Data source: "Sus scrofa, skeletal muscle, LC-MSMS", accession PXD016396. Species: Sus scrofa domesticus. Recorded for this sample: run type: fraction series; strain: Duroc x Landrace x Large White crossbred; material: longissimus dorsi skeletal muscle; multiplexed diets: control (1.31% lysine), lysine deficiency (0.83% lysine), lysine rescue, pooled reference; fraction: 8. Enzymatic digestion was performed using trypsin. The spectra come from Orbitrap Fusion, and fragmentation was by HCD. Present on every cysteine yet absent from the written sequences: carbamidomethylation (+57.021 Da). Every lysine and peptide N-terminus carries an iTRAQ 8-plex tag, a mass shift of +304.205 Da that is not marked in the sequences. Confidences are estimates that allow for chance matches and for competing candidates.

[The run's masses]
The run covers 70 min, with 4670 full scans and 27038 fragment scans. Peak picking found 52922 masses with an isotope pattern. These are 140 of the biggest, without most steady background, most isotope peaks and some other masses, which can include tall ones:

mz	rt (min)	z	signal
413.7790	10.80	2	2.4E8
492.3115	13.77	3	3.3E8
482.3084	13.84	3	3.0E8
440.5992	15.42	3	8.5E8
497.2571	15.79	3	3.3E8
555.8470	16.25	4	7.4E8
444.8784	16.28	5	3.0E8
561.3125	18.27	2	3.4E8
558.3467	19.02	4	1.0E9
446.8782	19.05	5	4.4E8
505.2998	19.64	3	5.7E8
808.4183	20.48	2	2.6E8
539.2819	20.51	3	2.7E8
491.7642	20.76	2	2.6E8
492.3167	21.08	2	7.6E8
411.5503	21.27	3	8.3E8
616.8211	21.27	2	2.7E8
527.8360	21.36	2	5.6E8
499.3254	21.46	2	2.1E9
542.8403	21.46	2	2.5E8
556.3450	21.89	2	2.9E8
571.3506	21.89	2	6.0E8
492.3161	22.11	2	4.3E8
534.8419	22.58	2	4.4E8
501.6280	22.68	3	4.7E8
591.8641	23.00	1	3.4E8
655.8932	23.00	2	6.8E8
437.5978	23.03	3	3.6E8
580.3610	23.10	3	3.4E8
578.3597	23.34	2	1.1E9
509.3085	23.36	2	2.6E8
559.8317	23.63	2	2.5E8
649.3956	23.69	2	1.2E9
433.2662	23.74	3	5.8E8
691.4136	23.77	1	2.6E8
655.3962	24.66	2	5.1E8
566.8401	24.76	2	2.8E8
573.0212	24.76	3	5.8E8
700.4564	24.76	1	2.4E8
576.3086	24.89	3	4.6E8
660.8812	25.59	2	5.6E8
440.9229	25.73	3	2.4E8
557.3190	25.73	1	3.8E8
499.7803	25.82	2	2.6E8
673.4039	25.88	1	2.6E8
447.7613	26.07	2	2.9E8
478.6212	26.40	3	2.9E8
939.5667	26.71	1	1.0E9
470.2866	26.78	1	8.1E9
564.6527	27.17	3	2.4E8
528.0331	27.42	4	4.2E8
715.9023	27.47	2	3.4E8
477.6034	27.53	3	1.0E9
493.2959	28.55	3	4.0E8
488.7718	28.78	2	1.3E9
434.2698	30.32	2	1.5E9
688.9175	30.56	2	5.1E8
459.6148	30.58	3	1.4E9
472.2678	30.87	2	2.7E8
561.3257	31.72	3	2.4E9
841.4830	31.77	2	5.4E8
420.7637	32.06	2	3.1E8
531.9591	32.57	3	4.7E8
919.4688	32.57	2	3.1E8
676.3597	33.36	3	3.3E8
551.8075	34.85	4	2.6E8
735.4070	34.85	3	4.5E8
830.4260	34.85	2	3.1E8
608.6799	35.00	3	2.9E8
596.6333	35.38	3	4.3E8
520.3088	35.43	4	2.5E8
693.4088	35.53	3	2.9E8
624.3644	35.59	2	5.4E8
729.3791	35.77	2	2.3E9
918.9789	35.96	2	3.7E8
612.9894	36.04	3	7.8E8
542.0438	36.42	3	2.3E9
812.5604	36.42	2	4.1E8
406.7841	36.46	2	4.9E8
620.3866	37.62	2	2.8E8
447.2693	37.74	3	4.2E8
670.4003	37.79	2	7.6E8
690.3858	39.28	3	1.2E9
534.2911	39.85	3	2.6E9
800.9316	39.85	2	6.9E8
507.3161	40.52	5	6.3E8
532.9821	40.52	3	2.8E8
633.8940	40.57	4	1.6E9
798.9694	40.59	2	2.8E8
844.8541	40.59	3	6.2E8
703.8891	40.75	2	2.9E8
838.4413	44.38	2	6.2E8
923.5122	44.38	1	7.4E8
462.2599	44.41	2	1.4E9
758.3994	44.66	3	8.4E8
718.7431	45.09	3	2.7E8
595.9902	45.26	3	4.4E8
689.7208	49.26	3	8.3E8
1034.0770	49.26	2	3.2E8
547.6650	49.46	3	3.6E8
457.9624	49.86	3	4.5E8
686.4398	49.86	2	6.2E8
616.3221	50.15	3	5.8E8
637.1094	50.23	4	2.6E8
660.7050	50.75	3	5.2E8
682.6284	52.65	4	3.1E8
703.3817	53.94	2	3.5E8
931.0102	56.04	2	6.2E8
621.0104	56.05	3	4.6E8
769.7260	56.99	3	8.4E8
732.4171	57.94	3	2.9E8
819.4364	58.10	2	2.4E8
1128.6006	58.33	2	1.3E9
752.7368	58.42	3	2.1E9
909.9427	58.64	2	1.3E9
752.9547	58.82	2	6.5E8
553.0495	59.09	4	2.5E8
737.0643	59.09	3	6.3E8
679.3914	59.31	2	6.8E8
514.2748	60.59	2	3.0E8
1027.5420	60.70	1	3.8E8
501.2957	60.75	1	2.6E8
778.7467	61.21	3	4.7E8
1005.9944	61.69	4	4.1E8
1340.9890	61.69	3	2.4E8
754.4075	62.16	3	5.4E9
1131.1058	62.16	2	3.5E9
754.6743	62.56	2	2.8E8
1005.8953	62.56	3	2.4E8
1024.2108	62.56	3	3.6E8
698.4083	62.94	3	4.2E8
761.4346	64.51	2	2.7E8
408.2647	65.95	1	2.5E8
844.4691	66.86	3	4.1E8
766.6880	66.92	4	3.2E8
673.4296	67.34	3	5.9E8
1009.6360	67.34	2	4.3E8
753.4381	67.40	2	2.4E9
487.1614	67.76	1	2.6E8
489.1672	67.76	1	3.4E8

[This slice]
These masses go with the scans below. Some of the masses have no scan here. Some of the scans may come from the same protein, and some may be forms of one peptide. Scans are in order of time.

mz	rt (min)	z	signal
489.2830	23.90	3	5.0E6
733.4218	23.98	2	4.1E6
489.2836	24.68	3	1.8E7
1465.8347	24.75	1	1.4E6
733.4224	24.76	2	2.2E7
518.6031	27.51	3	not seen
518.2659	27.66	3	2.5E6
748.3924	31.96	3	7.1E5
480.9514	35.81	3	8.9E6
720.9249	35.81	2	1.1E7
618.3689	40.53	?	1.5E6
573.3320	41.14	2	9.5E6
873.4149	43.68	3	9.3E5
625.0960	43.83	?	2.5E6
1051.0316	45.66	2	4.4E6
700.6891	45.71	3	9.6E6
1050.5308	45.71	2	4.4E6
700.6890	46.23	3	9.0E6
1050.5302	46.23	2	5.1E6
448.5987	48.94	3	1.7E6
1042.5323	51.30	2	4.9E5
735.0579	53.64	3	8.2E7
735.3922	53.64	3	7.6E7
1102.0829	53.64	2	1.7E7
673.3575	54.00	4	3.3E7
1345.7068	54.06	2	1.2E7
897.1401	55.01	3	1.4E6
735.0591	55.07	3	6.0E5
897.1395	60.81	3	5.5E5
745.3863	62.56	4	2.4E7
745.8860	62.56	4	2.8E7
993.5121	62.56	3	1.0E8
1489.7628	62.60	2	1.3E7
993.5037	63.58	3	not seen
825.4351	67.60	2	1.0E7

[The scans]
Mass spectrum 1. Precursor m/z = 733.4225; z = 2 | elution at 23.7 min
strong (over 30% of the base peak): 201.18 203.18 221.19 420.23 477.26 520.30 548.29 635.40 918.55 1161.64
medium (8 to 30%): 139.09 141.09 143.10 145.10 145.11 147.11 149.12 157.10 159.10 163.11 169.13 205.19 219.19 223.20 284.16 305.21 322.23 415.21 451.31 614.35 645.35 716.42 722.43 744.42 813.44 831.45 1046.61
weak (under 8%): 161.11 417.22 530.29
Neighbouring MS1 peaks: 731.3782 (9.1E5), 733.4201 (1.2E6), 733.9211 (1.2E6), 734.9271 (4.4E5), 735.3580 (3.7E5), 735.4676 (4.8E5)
Matches:
  N[+0.9840]GAPVSPSK (very high, 99%)
Protein: Myomesin-1 (MYOM1, A0A480KXA1)
Peak assignments: 420.23 = b(1)+ | 451.31 = y(1)+ | 477.26 = b(2)+ | 520.30 = a(3)+ | 530.29 = b(3)-H2O+ | 548.29 = b(3)+ | 635.40 = y(3)+ | 645.35 = b(4)+ | 716.42 = a(5)+ | 722.43 = y(4)+ | 744.42 = b(5)+ | 813.44 = b(6)-H2O+ | 831.45 = b(6)+ | 918.55 = y(6)+ | 1046.61 = y(8)+

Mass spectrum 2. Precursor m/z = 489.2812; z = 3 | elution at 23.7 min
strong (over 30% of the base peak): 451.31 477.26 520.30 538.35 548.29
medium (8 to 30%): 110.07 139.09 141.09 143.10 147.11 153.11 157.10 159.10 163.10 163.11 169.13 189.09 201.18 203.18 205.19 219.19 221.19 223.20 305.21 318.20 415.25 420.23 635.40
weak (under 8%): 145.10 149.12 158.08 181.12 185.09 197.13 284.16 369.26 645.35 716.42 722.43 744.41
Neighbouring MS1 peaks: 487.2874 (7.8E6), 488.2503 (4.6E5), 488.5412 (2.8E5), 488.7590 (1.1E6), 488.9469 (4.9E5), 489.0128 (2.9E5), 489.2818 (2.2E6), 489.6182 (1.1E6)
Same neutral mass as scan 1, in a different charge state and at about the same time. The peaks in common include that scan's b(1)+, b(2)+, b(3)+, b(4)+, b(5)+, y(1)+, y(3)+ and y(4)+.
Matches:
  N[+0.9840]GAPVSPSK (very high, 99%)
Protein: Myomesin-1 (MYOM1, A0A480KXA1)
Peak assignments: 169.13 = int. PV-CO | 197.13 = int. PV | 305.21 = tag ion | 318.20 = y(3)++ | 420.23 = b(1)+ | 451.31 = y(1)+ | 477.26 = b(2)+ | 520.30 = a(3)+ | 538.35 = y(2)+ | 548.29 = b(3)+ | 635.40 = y(3)+ | 645.35 = b(4)+ | 716.42 = a(5)+ | 722.43 = y(4)+ | 744.41 = b(5)+

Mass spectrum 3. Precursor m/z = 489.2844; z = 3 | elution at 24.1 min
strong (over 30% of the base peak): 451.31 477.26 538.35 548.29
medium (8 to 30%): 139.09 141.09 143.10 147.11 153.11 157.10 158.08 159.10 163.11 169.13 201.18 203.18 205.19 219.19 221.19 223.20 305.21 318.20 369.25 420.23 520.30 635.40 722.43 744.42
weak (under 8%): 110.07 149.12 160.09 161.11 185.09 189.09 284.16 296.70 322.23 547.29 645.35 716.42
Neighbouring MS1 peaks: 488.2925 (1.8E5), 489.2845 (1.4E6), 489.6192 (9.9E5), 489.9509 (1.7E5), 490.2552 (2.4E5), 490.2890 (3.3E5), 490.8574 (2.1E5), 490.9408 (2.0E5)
The same neutral mass as scan 1, in a different charge state and at about the same time. Shared peaks include that scan's b(1)+, b(2)+, b(3)+, b(4)+, b(5)+, y(1)+, y(3)+ and y(4)+.
Matches:
  N[+0.9840]GAPVSPSK (very high, 99%)
Protein: Myomesin-1 (MYOM1, A0A480KXA1)
Peak assignments: 284.16 = int. PVS | 305.21 = tag ion | 318.20 = y(3)++ | 420.23 = b(1)+ | 451.31 = y(1)+ | 477.26 = b(2)+ | 520.30 = a(3)+ | 538.35 = y(2)+ | 548.29 = b(3)+ | 635.40 = y(3)+ | 645.35 = b(4)+ | 716.42 = a(5)+ | 722.43 = y(4)+ | 744.42 = b(5)+

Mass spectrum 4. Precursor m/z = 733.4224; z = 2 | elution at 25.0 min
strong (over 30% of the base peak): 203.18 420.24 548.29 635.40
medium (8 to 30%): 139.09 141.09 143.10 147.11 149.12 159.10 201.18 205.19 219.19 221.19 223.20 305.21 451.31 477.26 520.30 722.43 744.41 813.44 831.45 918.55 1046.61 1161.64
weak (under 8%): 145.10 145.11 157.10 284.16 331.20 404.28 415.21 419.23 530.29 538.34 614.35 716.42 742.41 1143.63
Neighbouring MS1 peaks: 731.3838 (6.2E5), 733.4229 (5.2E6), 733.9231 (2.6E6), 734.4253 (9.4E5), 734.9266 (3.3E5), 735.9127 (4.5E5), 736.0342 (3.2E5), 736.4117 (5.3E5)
The same precursor as scan 1. Recurring here: scan 1's b(3)+, b(5)+, b(6)+, y(1)+, y(3)+, y(4)+, y(6)+ and y(8)+.
Matches:
  N[+0.9840]GAPVSPSK (very high, 99%)
Protein: Myomesin-1 (MYOM1, A0A480KXA1)
Peak assignments: 420.24 = b(1)+ | 451.31 = y(1)+ | 477.26 = b(2)+ | 520.30 = a(3)+ | 530.29 = b(3)-H2O+ | 538.34 = y(2)+ | 548.29 = b(3)+ | 635.40 = y(3)+ | 716.42 = a(5)+ | 722.43 = y(4)+ | 744.41 = b(5)+ | 813.44 = b(6)-H2O+ | 831.45 = b(6)+ | 918.55 = y(6)+ | 1046.61 = y(8)+

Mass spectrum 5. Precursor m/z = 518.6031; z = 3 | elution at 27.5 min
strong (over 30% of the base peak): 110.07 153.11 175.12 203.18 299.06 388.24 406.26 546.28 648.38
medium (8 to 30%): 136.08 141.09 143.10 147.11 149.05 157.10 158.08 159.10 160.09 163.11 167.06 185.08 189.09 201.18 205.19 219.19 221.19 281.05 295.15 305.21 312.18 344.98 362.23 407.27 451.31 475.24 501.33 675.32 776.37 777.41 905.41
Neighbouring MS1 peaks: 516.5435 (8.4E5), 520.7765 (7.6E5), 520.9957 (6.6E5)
Matches:
  TLEETEAYHR with an M+1 precursor (very high, 99%)
Protein: Myomesin-1 (MYOM1, A0A480KXA1)
Peak assignments: 110.07 = immonium H | 136.08 = immonium Y | 175.12 = y(1)+ | 295.15 = y(2)-NH3+ | 312.18 = y(2)+ | 406.26 = b(1)+ | 475.24 = y(3)+ | 501.33 = b(2)-H2O+ | 546.28 = y(4)+ | 648.38 = b(3)+ | 675.32 = y(5)+ | 776.37 = y(6)+ | 905.41 = y(7)+

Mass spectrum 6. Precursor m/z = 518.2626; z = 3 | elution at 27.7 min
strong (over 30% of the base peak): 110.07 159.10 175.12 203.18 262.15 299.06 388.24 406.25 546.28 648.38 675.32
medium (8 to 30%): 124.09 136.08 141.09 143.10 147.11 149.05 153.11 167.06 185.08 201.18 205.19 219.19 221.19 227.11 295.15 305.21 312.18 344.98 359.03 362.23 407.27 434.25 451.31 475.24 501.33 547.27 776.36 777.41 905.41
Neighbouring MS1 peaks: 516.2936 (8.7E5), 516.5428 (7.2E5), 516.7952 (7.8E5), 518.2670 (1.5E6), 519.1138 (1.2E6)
Matches:
  TLEETEAYHR (very high, 99%)
Protein: Myomesin-1 (MYOM1, A0A480KXA1)
Peak assignments: 110.07 = immonium H | 136.08 = immonium Y | 175.12 = y(1)+ | 295.15 = y(2)-NH3+ | 312.18 = y(2)+ | 475.24 = y(3)+ | 501.33 = b(2)-H2O+ | 546.28 = y(4)+ | 648.38 = b(3)+ | 675.32 = y(5)+ | 776.36 = y(6)+ | 905.41 = y(7)+

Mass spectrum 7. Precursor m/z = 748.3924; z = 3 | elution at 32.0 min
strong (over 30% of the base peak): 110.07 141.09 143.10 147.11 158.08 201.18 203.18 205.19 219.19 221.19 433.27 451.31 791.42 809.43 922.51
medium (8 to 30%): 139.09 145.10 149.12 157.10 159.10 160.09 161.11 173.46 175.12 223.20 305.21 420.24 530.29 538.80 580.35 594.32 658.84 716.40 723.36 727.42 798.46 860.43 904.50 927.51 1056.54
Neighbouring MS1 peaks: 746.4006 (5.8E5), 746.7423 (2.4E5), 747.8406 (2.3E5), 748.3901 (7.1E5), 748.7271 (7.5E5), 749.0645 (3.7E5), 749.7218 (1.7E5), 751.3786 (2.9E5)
Matches:
  QSTSTLHQEEAFEK (very high, 99%)
Protein: Myomesin-1 (MYOM1, A0A480KXA1)
Peak assignments: 110.07 = immonium H | 433.27 = b(1)+ | 451.31 = y(1)+ | 530.29 = b(7)++ | 580.35 = y(2)+ | 594.32 = b(8)++ | 658.84 = b(9)++ | 723.36 = b(10)++ | 727.42 = y(3)+ | 791.42 = b(5)-H2O+ | 798.46 = y(4)+ | 809.43 = b(5)+ | 904.50 = b(6)-H2O+ | 922.51 = b(6)+ | 927.51 = y(5)+ | 1056.54 = y(6)+

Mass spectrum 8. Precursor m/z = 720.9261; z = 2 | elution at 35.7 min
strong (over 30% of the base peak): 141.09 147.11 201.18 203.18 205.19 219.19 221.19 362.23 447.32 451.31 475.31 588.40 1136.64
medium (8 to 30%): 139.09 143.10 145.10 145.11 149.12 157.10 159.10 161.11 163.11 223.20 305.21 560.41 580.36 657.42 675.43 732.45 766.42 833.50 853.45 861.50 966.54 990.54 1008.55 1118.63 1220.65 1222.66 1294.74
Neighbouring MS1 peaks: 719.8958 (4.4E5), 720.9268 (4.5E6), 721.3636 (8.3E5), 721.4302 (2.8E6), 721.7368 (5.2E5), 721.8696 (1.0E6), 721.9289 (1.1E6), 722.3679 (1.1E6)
Matches:
  GLLSGEEK (very high, 99%)
Protein: Myomesin-1 (MYOM1, A0A480KXA1)
Peak assignments: 362.23 = b(1)+ | 447.32 = a(2)+ | 451.31 = y(1)+ | 475.31 = b(2)+ | 560.41 = a(3)+ | 580.36 = y(2)+ | 588.40 = b(3)+ | 657.42 = b(4)-H2O+ | 675.43 = b(4)+ | 732.45 = b(5)+ | 766.42 = y(4)+ | 833.50 = a(6)+ | 853.45 = y(5)+ | 861.50 = b(6)+ | 966.54 = y(6)+ | 990.54 = b(7)+

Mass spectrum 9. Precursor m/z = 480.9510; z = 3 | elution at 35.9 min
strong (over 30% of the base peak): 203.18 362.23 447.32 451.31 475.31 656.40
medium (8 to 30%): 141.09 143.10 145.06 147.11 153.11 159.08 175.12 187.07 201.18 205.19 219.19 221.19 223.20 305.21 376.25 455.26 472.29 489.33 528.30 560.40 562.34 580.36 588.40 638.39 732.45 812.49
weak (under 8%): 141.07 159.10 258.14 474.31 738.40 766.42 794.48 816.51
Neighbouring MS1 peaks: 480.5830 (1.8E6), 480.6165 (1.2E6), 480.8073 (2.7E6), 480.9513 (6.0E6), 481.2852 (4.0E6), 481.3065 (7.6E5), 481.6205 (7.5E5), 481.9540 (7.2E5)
Same neutral mass as scan 8, in a different charge state and at about the same time. The peaks in common include that scan's b(1)+, b(2)+, b(3)+, b(5)+, y(1)+, y(2)+ and y(4)+.
Matches:
  GLLSGEEK (very high, 99%)
Protein: Myomesin-1 (MYOM1, A0A480KXA1)
Peak assignments: 145.06 = int. SG | 159.08 = int. GE-CO | 187.07 = int. GE | 258.14 = int. LSG | 362.23 = b(1)+ | 447.32 = a(2)+ | 451.31 = y(1)+ | 475.31 = b(2)+ | 560.40 = a(3)+ | 562.34 = y(2)-H2O+ | 580.36 = y(2)+ | 588.40 = b(3)+ | 732.45 = b(5)+ | 766.42 = y(4)+

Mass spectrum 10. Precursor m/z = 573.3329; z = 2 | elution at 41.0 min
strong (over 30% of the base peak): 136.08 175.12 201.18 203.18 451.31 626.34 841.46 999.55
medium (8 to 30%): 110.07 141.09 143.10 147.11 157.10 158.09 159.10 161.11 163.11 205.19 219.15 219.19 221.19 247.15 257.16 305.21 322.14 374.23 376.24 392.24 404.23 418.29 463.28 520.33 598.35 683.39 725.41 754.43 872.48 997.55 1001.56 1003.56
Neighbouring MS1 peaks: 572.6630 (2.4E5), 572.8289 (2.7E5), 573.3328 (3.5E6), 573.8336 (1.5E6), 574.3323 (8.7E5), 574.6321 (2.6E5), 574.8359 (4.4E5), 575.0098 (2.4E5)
Matches:
  SAYVFVR (very high, 99%)
Protein: Myomesin-1 (MYOM1, A0A480KXA1)
Peak assignments: 136.08 = immonium Y | 158.09 = y(1)-NH3+ | 175.12 = y(1)+ | 257.16 = y(2)-NH3+ | 392.24 = b(1)+ | 404.23 = y(3)-NH3+ | 463.28 = b(2)+ | 520.33 = y(4)+ | 598.35 = a(3)+ | 626.34 = b(3)+ | 683.39 = y(5)+ | 725.41 = b(4)+ | 754.43 = y(6)+ | 872.48 = b(5)+

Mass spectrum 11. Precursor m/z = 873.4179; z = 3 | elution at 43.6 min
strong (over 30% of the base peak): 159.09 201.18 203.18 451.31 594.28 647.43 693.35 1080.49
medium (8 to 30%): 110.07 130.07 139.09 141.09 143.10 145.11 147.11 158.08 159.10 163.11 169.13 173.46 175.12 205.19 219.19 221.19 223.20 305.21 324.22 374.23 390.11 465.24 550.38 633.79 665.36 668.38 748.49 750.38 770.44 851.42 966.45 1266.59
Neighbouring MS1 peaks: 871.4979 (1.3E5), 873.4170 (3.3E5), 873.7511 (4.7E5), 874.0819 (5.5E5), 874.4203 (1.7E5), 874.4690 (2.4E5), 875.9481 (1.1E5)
Matches:
  CEVGTN[+0.9840]NWSQCNDTPVK (high, 95%)
  CEVGTNN[+0.9840]WSQCNDTPVK (very low, 5%)
Protein: Myomesin-1 (MYOM1, A0A480KXA1)
Peak assignments, assuming the first: 159.09 = immonium W | 305.21 = tag ion | 324.22 = y(3)++ | 451.31 = y(1)+ | 465.24 = b(1)+ | 550.38 = y(2)+ | 594.28 = b(2)+ | 647.43 = y(3)+ | 665.36 = a(3)+ | 693.35 = b(3)+ | 748.49 = y(4)+ | 750.38 = b(4)+ | 851.42 = b(5)+ | 966.45 = b(6)+ | 1080.49 = b(7)+ | 1266.59 = b(8)+

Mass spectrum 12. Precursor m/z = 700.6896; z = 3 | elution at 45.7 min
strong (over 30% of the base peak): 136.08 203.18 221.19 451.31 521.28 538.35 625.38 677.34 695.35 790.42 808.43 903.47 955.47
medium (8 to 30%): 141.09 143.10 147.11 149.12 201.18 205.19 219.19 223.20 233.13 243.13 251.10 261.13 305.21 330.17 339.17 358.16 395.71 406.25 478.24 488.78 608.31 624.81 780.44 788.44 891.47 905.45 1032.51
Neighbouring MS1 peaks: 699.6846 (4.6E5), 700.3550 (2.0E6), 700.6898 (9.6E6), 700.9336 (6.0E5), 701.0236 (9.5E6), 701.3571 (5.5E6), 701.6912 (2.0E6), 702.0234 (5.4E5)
Matches:
  TDSSLM[+15.9949]LEDYSSK (very high, 99%)
Protein: Myomesin-1 (MYOM1, A0A480KXA1)
Peak assignments: 136.08 = immonium Y | 233.13 = int. LM[+15.9949]-CO | 243.13 = int. LE | 251.10 = int. YS | 261.13 = int. LM[+15.9949] | 358.16 = int. LED | 406.25 = b(1)+ | 451.31 = y(1)+ | 521.28 = b(2)+ | 538.35 = y(2)+ | 608.31 = b(3)+ | 625.38 = y(3)+ | 677.34 = b(4)-H2O+ | 695.35 = b(4)+ | 780.44 = a(5)+ | 788.44 = y(4)+ | 790.42 = b(5)-H2O+ | 808.43 = b(5)+ | 891.47 = b(6)-CH4SO+ | 903.47 = y(5)+ | 955.47 = b(6)+ | 1032.51 = y(6)+

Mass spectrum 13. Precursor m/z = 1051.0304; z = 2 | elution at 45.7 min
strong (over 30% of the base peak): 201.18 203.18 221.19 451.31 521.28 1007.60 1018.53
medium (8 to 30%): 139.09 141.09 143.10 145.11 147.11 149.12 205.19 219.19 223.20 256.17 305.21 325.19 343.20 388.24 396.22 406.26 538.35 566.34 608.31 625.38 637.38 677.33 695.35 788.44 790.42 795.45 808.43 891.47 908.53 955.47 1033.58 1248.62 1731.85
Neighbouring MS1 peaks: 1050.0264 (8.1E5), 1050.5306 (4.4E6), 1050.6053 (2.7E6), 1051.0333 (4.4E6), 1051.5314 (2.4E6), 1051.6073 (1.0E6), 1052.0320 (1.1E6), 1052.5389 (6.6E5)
Matches:
  TDSSLM[+15.9949]LEDYSSK with an M+1 precursor (very high, 99%)
Protein: Myomesin-1 (MYOM1, A0A480KXA1)
Peak assignments: 305.21 = tag ion | 406.26 = b(1)+ | 451.31 = y(1)+ | 521.28 = b(2)+ | 538.35 = y(2)+ | 608.31 = b(3)+ | 625.38 = y(3)+ | 677.33 = b(4)-H2O+ | 695.35 = b(4)+ | 788.44 = y(4)+ | 790.42 = b(5)-H2O+ | 808.43 = b(5)+ | 891.47 = b(6)-CH4SO+ | 955.47 = b(6)+ | 1018.53 = p-CH4SO++ | 1248.62 = b(9)-CH4SO+

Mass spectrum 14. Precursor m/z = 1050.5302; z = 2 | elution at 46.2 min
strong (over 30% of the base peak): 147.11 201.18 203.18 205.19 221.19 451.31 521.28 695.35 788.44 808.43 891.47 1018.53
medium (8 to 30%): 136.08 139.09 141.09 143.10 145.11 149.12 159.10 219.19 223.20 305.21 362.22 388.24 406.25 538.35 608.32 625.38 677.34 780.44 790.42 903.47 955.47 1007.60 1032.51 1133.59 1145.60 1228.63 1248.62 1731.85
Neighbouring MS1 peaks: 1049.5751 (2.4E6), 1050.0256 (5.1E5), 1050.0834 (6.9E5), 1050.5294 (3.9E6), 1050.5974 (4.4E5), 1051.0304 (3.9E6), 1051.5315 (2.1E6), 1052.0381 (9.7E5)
Same neutral mass as scan 12, at another charge and at about the same time. Recurring here: scan 12's b(5)+, b(6)+, y(1)+, y(2)+, y(3)+, y(4)+, y(5)+ and y(6)+.
Matches:
  TDSSLM[+15.9949]LEDYSSK (very high, 99%)
Protein: Myomesin-1 (MYOM1, A0A480KXA1)
Peak assignments: 136.08 = immonium Y | 406.25 = b(1)+ | 451.31 = y(1)+ | 521.28 = b(2)+ | 538.35 = y(2)+ | 608.32 = b(3)+ | 625.38 = y(3)+ | 677.34 = b(4)-H2O+ | 695.35 = b(4)+ | 780.44 = a(5)+ | 788.44 = y(4)+ | 790.42 = b(5)-H2O+ | 808.43 = b(5)+ | 891.47 = b(6)-CH4SO+ | 903.47 = y(5)+ | 955.47 = b(6)+ | 1018.53 = p-CH4SO++ | 1032.51 = y(6)+ | 1133.59 = b(8)-CH4SO+ | 1145.60 = y(7)+ | 1228.63 = y(8)-CH4SO+ | 1248.62 = b(9)-CH4SO+

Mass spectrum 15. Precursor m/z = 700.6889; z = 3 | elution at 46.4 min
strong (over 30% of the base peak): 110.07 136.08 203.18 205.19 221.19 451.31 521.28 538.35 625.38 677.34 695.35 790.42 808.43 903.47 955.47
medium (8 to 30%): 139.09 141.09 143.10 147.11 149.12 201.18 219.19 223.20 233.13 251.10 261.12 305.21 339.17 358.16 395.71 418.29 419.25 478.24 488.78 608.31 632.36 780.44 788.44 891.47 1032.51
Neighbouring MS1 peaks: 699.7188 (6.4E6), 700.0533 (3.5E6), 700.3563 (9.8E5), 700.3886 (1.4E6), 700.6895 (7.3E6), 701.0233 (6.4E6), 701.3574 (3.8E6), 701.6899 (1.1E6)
Same neutral mass as scan 14, at another charge and at about the same time. The peaks in common include scan 14's b(5)+, b(6)+, y(1)+, y(2)+, y(3)+, y(4)+, y(5)+ and y(6)+.
Matches:
  TDSSLM[+15.9949]LEDYSSK (very high, 99%)
Protein: Myomesin-1 (MYOM1, A0A480KXA1)
Peak assignments: 136.08 = immonium Y | 233.13 = int. LM[+15.9949]-CO | 251.10 = int. YS | 261.12 = int. LM[+15.9949] | 358.16 = int. LED | 451.31 = y(1)+ | 521.28 = b(2)+ | 538.35 = y(2)+ | 608.31 = b(3)+ | 625.38 = y(3)+ | 677.34 = b(4)-H2O+ | 695.35 = b(4)+ | 780.44 = a(5)+ | 788.44 = y(4)+ | 790.42 = b(5)-H2O+ | 808.43 = b(5)+ | 891.47 = b(6)-CH4SO+ | 903.47 = y(5)+ | 955.47 = b(6)+ | 1032.51 = y(6)+

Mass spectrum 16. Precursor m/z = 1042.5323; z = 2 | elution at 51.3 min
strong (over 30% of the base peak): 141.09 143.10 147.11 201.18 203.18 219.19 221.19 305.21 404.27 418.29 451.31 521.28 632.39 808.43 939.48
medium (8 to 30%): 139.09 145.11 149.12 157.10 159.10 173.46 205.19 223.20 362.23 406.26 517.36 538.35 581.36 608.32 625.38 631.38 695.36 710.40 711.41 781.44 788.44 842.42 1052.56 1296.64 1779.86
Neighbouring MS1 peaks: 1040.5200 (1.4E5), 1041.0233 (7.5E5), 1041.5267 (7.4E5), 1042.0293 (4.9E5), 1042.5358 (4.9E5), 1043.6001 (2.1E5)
Relative to scan 15, this peptide measures about 15.99 Da lighter. Shared peaks include scan 15's b(2)+, b(3)+, b(4)+, b(5)+, y(1)+, y(2)+, y(3)+ and y(4)+. Shifted by that mass: scan 15's b(6)+ to 939.48.
Matches:
  TDSSLMLEDYSSK (very high, 99%)
Protein: Myomesin-1 (MYOM1, A0A480KXA1)
Peak assignments: 406.26 = b(1)+ | 451.31 = y(1)+ | 521.28 = b(2)+ | 538.35 = y(2)+ | 608.32 = b(3)+ | 625.38 = y(3)+ | 695.36 = b(4)+ | 788.44 = y(4)+ | 808.43 = b(5)+ | 939.48 = b(6)+ | 1052.56 = b(7)+ | 1296.64 = b(9)+

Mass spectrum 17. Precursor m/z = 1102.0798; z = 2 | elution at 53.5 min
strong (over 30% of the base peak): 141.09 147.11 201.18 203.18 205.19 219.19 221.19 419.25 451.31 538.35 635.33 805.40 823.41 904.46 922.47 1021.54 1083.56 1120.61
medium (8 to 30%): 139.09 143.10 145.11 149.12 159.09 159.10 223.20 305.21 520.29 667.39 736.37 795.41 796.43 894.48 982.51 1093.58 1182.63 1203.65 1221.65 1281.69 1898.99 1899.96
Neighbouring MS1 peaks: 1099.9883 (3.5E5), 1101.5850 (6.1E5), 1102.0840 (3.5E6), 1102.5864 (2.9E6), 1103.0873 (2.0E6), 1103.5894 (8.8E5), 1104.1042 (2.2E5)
Matches:
  NTDTSVVVTWEESK (very high, 99%)
Protein: Myomesin-1 (MYOM1, A0A480KXA1)
Peak assignments: 159.09 = immonium W | 419.25 = b(1)+ | 451.31 = y(1)+ | 538.35 = y(2)+ | 635.33 = b(3)+ | 667.39 = y(3)+ | 736.37 = b(4)+ | 795.41 = a(5)+ | 796.43 = y(4)+ | 805.40 = b(5)-H2O+ | 823.41 = b(5)+ | 894.48 = a(6)+ | 904.46 = b(6)-H2O+ | 922.47 = b(6)+ | 982.51 = y(5)+ | 1021.54 = b(7)+ | 1083.56 = y(6)+ | 1093.58 = p-NH3++ | 1120.61 = b(8)+ | 1182.63 = y(7)+ | 1203.65 = b(9)-H2O+ | 1221.65 = b(9)+ | 1281.69 = y(8)+

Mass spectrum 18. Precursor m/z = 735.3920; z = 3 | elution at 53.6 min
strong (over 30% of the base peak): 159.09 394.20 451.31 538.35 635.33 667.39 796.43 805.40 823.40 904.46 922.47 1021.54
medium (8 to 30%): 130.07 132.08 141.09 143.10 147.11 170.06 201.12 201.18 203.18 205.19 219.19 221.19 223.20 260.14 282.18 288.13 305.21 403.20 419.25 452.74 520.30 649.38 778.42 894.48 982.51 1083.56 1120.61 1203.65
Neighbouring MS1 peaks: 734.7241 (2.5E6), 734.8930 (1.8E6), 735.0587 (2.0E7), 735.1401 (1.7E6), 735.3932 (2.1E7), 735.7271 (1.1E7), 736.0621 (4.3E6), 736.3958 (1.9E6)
Matches:
  NTDTSVVVTWEESK with an M+1 precursor (very high, 99%)
Protein: Myomesin-1 (MYOM1, A0A480KXA1)
Peak assignments: 159.09 = immonium W | 201.12 = int. VT | 260.14 = int. TW-CO | 288.13 = int. TW | 419.25 = b(1)+ | 451.31 = y(1)+ | 520.30 = b(2)+ | 538.35 = y(2)+ | 635.33 = b(3)+ | 649.38 = y(3)-H2O+ | 667.39 = y(3)+ | 778.42 = y(4)-H2O+ | 796.43 = y(4)+ | 805.40 = b(5)-H2O+ | 823.40 = b(5)+ | 894.48 = a(6)+ | 904.46 = b(6)-H2O+ | 922.47 = b(6)+ | 982.51 = y(5)+ | 1021.54 = b(7)+ | 1083.56 = y(6)+ | 1120.61 = b(8)+ | 1203.65 = b(9)-H2O+

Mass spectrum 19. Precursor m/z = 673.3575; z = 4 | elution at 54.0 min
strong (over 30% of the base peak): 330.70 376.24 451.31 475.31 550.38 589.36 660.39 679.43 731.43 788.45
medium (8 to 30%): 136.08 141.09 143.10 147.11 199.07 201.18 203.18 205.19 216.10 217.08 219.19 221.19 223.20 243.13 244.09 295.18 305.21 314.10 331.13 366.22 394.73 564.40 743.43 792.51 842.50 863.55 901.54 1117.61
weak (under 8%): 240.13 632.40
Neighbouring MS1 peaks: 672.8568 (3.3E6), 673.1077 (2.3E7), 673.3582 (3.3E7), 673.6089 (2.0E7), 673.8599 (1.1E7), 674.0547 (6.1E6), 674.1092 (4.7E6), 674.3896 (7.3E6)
Matches:
  AVNAAGLSEYSQDSEAIEVK with an M+1 precursor (very high, 98%)
Protein: Myomesin-1 (MYOM1, A0A480KXA1)
Peak assignments: 136.08 = immonium Y | 199.07 = int. SE-H2O | 216.10 = int. SQ | 217.08 = int. SE | 243.13 = int. IE | 244.09 = int. QD | 376.24 = b(1)+ | 451.31 = y(1)+ | 475.31 = b(2)+ | 550.38 = y(2)+ | 589.36 = b(3)+ | 632.40 = a(4)+ | 660.39 = b(4)+ | 679.43 = y(3)+ | 731.43 = b(5)+ | 788.45 = b(6)+ | 792.51 = y(4)+ | 863.55 = y(5)+ | 901.54 = b(7)+ | 1117.61 = b(9)+

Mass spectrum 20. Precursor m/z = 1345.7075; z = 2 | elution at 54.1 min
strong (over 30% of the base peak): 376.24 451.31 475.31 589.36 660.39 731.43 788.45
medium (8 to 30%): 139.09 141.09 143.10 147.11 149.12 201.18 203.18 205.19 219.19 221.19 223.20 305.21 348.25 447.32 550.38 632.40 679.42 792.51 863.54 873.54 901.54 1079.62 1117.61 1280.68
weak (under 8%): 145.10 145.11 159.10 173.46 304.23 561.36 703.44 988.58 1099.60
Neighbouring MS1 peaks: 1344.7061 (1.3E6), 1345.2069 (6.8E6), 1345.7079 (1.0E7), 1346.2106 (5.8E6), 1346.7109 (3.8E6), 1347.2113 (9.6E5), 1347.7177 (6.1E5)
Matches:
  AVNAAGLSEYSQDSEAIEVK with an M+1 precursor (very high, 98%)
Protein: Myomesin-1 (MYOM1, A0A480KXA1)
Peak assignments: 348.25 = a(1)+ | 376.24 = b(1)+ | 447.32 = a(2)+ | 451.31 = y(1)+ | 475.31 = b(2)+ | 550.38 = y(2)+ | 561.36 = a(3)+ | 589.36 = b(3)+ | 632.40 = a(4)+ | 660.39 = b(4)+ | 679.42 = y(3)+ | 703.44 = a(5)+ | 731.43 = b(5)+ | 788.45 = b(6)+ | 792.51 = y(4)+ | 863.54 = y(5)+ | 873.54 = a(7)+ | 901.54 = b(7)+ | 1079.62 = y(7)+ | 1099.60 = b(9)-H2O+ | 1117.61 = b(9)+ | 1280.68 = b(10)+

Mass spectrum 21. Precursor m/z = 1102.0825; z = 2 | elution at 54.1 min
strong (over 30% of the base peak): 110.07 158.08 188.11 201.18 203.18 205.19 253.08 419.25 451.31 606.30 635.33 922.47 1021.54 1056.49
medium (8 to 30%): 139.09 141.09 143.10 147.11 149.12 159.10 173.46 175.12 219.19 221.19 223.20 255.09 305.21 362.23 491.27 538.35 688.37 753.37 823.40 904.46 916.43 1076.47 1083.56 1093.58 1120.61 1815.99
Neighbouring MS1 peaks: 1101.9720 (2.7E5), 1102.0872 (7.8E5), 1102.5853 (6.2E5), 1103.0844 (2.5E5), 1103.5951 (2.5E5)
Same precursor as scan 17. The peaks in common include scan 17's b(3)+, b(5)+, b(6)+, b(7)+, b(8)+, y(1)+, y(2)+ and y(6)+.
Matches:
  NTDTSVVVTWEESK (very high, 99%)
Protein: Myomesin-1 (MYOM1, A0A480KXA1)
Peak assignments: 305.21 = tag ion | 419.25 = b(1)+ | 451.31 = y(1)+ | 538.35 = y(2)+ | 635.33 = b(3)+ | 823.40 = b(5)+ | 904.46 = b(6)-H2O+ | 922.47 = b(6)+ | 1021.54 = b(7)+ | 1083.56 = y(6)+ | 1093.58 = p-NH3++ | 1120.61 = b(8)+

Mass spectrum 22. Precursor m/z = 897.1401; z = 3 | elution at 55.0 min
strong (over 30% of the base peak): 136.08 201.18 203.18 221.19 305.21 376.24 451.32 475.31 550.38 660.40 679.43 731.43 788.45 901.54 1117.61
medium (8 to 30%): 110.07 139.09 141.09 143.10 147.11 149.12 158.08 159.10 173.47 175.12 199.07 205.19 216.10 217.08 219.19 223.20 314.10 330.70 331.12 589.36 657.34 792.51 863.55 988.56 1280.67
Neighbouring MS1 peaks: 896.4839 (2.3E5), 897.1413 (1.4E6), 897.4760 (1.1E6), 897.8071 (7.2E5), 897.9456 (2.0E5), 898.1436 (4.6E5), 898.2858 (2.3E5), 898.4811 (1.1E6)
Matches:
  AVNAAGLSEYSQDSEAIEVK (very high, 99%)
Protein: Myomesin-1 (MYOM1, A0A480KXA1)
Peak assignments: 136.08 = immonium Y | 199.07 = int. SE-H2O | 216.10 = int. SQ | 217.08 = int. SE | 331.12 = int. SQD | 376.24 = b(1)+ | 451.32 = y(1)+ | 475.31 = b(2)+ | 550.38 = y(2)+ | 589.36 = b(3)+ | 660.40 = b(4)+ | 679.43 = y(3)+ | 731.43 = b(5)+ | 788.45 = b(6)+ | 792.51 = y(4)+ | 863.55 = y(5)+ | 901.54 = b(7)+ | 988.56 = b(8)+ | 1117.61 = b(9)+ | 1280.67 = b(10)+

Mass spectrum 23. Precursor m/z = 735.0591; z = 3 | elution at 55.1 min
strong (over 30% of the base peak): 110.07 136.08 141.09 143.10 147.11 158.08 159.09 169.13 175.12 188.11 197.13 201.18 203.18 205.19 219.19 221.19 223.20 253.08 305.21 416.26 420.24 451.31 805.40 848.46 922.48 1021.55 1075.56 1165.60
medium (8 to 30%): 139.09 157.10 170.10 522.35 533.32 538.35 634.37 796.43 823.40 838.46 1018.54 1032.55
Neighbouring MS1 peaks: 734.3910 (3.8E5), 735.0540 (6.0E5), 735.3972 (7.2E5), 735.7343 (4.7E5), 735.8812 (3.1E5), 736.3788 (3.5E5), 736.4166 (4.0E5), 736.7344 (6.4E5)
Same neutral mass as scan 21, in a different charge state. Shared peaks include scan 21's b(5)+, b(6)+, b(7)+, y(1)+ and y(2)+.
Matches:
  NTDTSVVVTWEESK (high, 90%)
Protein: Myomesin-1 (MYOM1, A0A480KXA1)
Peak assignments: 159.09 = immonium W | 451.31 = y(1)+ | 538.35 = y(2)+ | 796.43 = y(4)+ | 805.40 = b(5)-H2O+ | 823.40 = b(5)+ | 922.48 = b(6)+ | 1021.55 = b(7)+ | 1165.60 = y(7)-NH3+

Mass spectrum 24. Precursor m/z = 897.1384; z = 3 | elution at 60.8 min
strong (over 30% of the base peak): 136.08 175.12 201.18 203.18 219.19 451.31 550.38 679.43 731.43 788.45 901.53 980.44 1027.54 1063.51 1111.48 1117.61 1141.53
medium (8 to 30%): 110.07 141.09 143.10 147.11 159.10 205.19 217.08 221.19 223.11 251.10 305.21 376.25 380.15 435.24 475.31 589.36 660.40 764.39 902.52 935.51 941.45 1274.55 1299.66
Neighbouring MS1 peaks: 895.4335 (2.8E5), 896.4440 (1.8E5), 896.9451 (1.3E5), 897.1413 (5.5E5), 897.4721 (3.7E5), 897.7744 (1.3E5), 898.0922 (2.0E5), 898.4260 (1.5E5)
The same precursor as scan 22, but 6 min later. Recurring here: scan 22's b(4)+, b(5)+, b(6)+, b(7)+, b(9)+, y(1)+, y(2)+ and y(3)+.
Matches:
  AVNAAGLSEYSQDSEAIEVK (very high, 99%)
Protein: Myomesin-1 (MYOM1, A0A480KXA1)
Peak assignments: 136.08 = immonium Y | 305.21 = tag ion | 376.25 = b(1)+ | 451.31 = y(1)+ | 475.31 = b(2)+ | 550.38 = y(2)+ | 589.36 = b(3)+ | 660.40 = b(4)+ | 679.43 = y(3)+ | 731.43 = b(5)+ | 788.45 = b(6)+ | 901.53 = b(7)+ | 1117.61 = b(9)+

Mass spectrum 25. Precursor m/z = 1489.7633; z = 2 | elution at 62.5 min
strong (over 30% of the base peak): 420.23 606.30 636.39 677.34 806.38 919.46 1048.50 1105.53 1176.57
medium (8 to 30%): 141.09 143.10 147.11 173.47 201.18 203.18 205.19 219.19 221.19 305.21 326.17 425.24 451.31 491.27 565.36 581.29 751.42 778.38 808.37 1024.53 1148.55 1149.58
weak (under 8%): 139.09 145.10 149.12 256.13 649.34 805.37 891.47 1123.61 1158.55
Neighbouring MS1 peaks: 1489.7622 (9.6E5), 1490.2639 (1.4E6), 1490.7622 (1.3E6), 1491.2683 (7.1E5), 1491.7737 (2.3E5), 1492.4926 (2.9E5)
Matches:
  DADAEIEGAPASPLDVVCLDANK (very high, 99%)
Protein: Myomesin-1 (MYOM1, A0A480KXA1)
Peak assignments: 256.13 = int. PAS | 326.17 = int. PLD | 420.23 = b(1)+ | 425.24 = int. PLDV | 451.31 = y(1)+ | 491.27 = b(2)+ | 565.36 = y(2)+ | 581.29 = int. PASPLD | 606.30 = b(3)+ | 636.39 = y(3)+ | 649.34 = a(4)+ | 677.34 = b(4)+ | 751.42 = y(4)+ | 778.38 = a(5)+ | 806.38 = b(5)+ | 891.47 = a(6)+ | 919.46 = b(6)+ | 1024.53 = y(6)+ | 1048.50 = b(7)+ | 1105.53 = b(8)+ | 1123.61 = y(7)+ | 1158.55 = b(9)-H2O+ | 1176.57 = b(9)+

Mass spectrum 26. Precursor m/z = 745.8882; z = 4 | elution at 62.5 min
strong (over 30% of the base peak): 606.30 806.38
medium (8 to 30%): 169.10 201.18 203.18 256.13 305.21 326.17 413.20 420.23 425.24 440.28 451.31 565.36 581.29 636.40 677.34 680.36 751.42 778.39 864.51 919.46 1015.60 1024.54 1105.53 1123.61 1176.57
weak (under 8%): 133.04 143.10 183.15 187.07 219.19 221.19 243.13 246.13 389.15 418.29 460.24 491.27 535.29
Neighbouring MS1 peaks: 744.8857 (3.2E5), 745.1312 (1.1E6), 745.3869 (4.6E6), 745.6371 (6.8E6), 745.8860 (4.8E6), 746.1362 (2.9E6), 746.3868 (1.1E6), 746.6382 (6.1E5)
Matches:
  DADAEIEGAPASPLDVVCLDANK with an M+2 precursor (very high, 99%)
Protein: Myomesin-1 (MYOM1, A0A480KXA1)
Peak assignments: 133.04 = immonium C(cam) | 169.10 = int. AP | 187.07 = int. AD | 243.13 = int. EI | 256.13 = int. PAS | 326.17 = int. PLD | 389.15 = int. CLD | 413.20 = int. SPLD | 420.23 = b(1)+ | 425.24 = int. PLDV | 451.31 = y(1)+ | 491.27 = b(2)+ | 565.36 = y(2)+ | 581.29 = int. PASPLD | 606.30 = b(3)+ | 636.40 = y(3)+ | 677.34 = b(4)+ | 751.42 = y(4)+ | 778.39 = a(5)+ | 806.38 = b(5)+ | 864.51 = y(5)+ | 919.46 = b(6)+ | 1024.54 = y(6)+ | 1105.53 = b(8)+ | 1123.61 = y(7)+ | 1176.57 = b(9)+

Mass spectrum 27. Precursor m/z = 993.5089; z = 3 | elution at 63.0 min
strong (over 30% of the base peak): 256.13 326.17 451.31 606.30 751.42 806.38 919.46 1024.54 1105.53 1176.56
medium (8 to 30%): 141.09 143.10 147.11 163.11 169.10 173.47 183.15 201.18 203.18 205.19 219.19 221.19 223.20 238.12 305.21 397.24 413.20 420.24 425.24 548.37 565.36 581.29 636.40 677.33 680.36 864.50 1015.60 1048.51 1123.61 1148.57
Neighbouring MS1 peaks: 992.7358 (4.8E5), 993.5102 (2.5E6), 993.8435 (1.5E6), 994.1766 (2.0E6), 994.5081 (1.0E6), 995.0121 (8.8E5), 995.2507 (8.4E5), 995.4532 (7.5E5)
The same neutral mass as scan 25, at another charge and at about the same time. The peaks in common include scan 25's b(8)+, b(9)+, y(1)+, y(2)+, y(3)+, y(4)+, y(6)+ and y(7)+.
Matches:
  DADAEIEGAPASPLDVVCLDANK (very high, 99%)
Protein: Myomesin-1 (MYOM1, A0A480KXA1)
Peak assignments: 169.10 = int. AP | 238.12 = int. PAS-H2O | 256.13 = int. PAS | 326.17 = int. PLD | 413.20 = int. SPLD | 420.24 = b(1)+ | 425.24 = int. PLDV | 451.31 = y(1)+ | 565.36 = y(2)+ | 581.29 = int. PASPLD | 606.30 = b(3)+ | 636.40 = y(3)+ | 677.33 = b(4)+ | 751.42 = y(4)+ | 806.38 = b(5)+ | 864.50 = y(5)+ | 919.46 = b(6)+ | 1024.54 = y(6)+ | 1048.51 = b(7)+ | 1105.53 = b(8)+ | 1123.61 = y(7)+ | 1148.57 = a(9)+ | 1176.56 = b(9)+

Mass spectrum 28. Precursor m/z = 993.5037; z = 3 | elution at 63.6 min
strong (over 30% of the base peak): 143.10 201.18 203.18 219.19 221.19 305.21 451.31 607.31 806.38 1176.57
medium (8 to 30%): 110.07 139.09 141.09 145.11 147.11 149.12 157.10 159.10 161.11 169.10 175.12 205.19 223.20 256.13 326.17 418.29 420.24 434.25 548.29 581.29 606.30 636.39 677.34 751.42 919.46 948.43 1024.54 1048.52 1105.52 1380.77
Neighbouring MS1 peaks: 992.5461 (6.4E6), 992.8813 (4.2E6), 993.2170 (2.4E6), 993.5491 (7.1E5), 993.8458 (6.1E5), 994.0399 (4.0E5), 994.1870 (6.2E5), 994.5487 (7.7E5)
Same precursor as scan 27. The peaks in common include that scan's b(5)+, b(6)+, b(8)+, b(9)+, y(1)+, y(3)+, y(4)+ and y(6)+.
Matches:
  DADAEIEGAPASPLDVVCLDANK (very high, 99%)
Protein: Myomesin-1 (MYOM1, A0A480KXA1)
Peak assignments: 256.13 = int. PAS | 326.17 = int. PLD | 420.24 = b(1)+ | 451.31 = y(1)+ | 581.29 = int. PASPLD | 606.30 = b(3)+ | 636.39 = y(3)+ | 677.34 = b(4)+ | 751.42 = y(4)+ | 806.38 = b(5)+ | 919.46 = b(6)+ | 1024.54 = y(6)+ | 1105.52 = b(8)+ | 1176.57 = b(9)+

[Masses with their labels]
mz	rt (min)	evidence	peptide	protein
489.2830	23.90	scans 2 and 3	N[+0.9840]GAPVSPSK	MYOM1
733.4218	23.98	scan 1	N[+0.9840]GAPVSPSK	MYOM1
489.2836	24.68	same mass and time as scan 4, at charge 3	N[+0.9840]GAPVSPSK	MYOM1
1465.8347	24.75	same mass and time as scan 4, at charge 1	N[+0.9840]GAPVSPSK	MYOM1
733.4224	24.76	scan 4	N[+0.9840]GAPVSPSK	MYOM1
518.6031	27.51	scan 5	TLEETEAYHR with an M+1 precursor	MYOM1
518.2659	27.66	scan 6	TLEETEAYHR	MYOM1
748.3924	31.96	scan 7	QSTSTLHQEEAFEK	MYOM1
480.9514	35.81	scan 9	GLLSGEEK	MYOM1
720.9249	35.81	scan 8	GLLSGEEK	MYOM1
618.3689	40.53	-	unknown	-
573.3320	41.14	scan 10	SAYVFVR	MYOM1
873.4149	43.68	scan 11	CEVGTN[+0.9840]NWSQCNDTPVK (site uncertain)	MYOM1
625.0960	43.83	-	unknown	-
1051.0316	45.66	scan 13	TDSSLM[+15.9949]LEDYSSK with an M+1 precursor	MYOM1
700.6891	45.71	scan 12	TDSSLM[+15.9949]LEDYSSK	MYOM1
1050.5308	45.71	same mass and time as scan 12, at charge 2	TDSSLM[+15.9949]LEDYSSK	MYOM1
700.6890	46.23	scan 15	TDSSLM[+15.9949]LEDYSSK	MYOM1
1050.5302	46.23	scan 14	TDSSLM[+15.9949]LEDYSSK	MYOM1
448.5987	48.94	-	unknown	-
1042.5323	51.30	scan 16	TDSSLMLEDYSSK	MYOM1
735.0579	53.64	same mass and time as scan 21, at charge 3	NTDTSVVVTWEESK	MYOM1
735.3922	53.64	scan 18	NTDTSVVVTWEESK with an M+1 precursor	MYOM1
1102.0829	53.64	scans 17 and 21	NTDTSVVVTWEESK	MYOM1
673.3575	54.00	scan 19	AVNAAGLSEYSQDSEAIEVK with an M+1 precursor	MYOM1
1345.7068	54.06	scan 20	AVNAAGLSEYSQDSEAIEVK with an M+1 precursor	MYOM1
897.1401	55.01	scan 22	AVNAAGLSEYSQDSEAIEVK	MYOM1
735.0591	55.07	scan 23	NTDTSVVVTWEESK	MYOM1
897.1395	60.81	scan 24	AVNAAGLSEYSQDSEAIEVK	MYOM1
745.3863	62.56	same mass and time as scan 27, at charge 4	DADAEIEGAPASPLDVVCLDANK	MYOM1
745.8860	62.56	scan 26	DADAEIEGAPASPLDVVCLDANK with an M+2 precursor	MYOM1
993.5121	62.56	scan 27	DADAEIEGAPASPLDVVCLDANK	MYOM1
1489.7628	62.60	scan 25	DADAEIEGAPASPLDVVCLDANK	MYOM1
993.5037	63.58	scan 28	DADAEIEGAPASPLDVVCLDANK	MYOM1
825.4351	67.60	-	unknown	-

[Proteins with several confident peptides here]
- Scans 1, 2, 3, 4, 5, 6, 7, 8, 9, 10, 11, 12, 13, 14, 15, 16, 17, 18, 19, 20, 21, 22, 23, 24, 25, 26, 27 and 28: 10 peptides of Myomesin-1 (MYOM1, A0A480KXA1). These scans cover residues 103-115, 126-133, 193-206, 225-234, 414-422, 462-491, 517-533, 718-731 and 781-800 of its 1656 residues.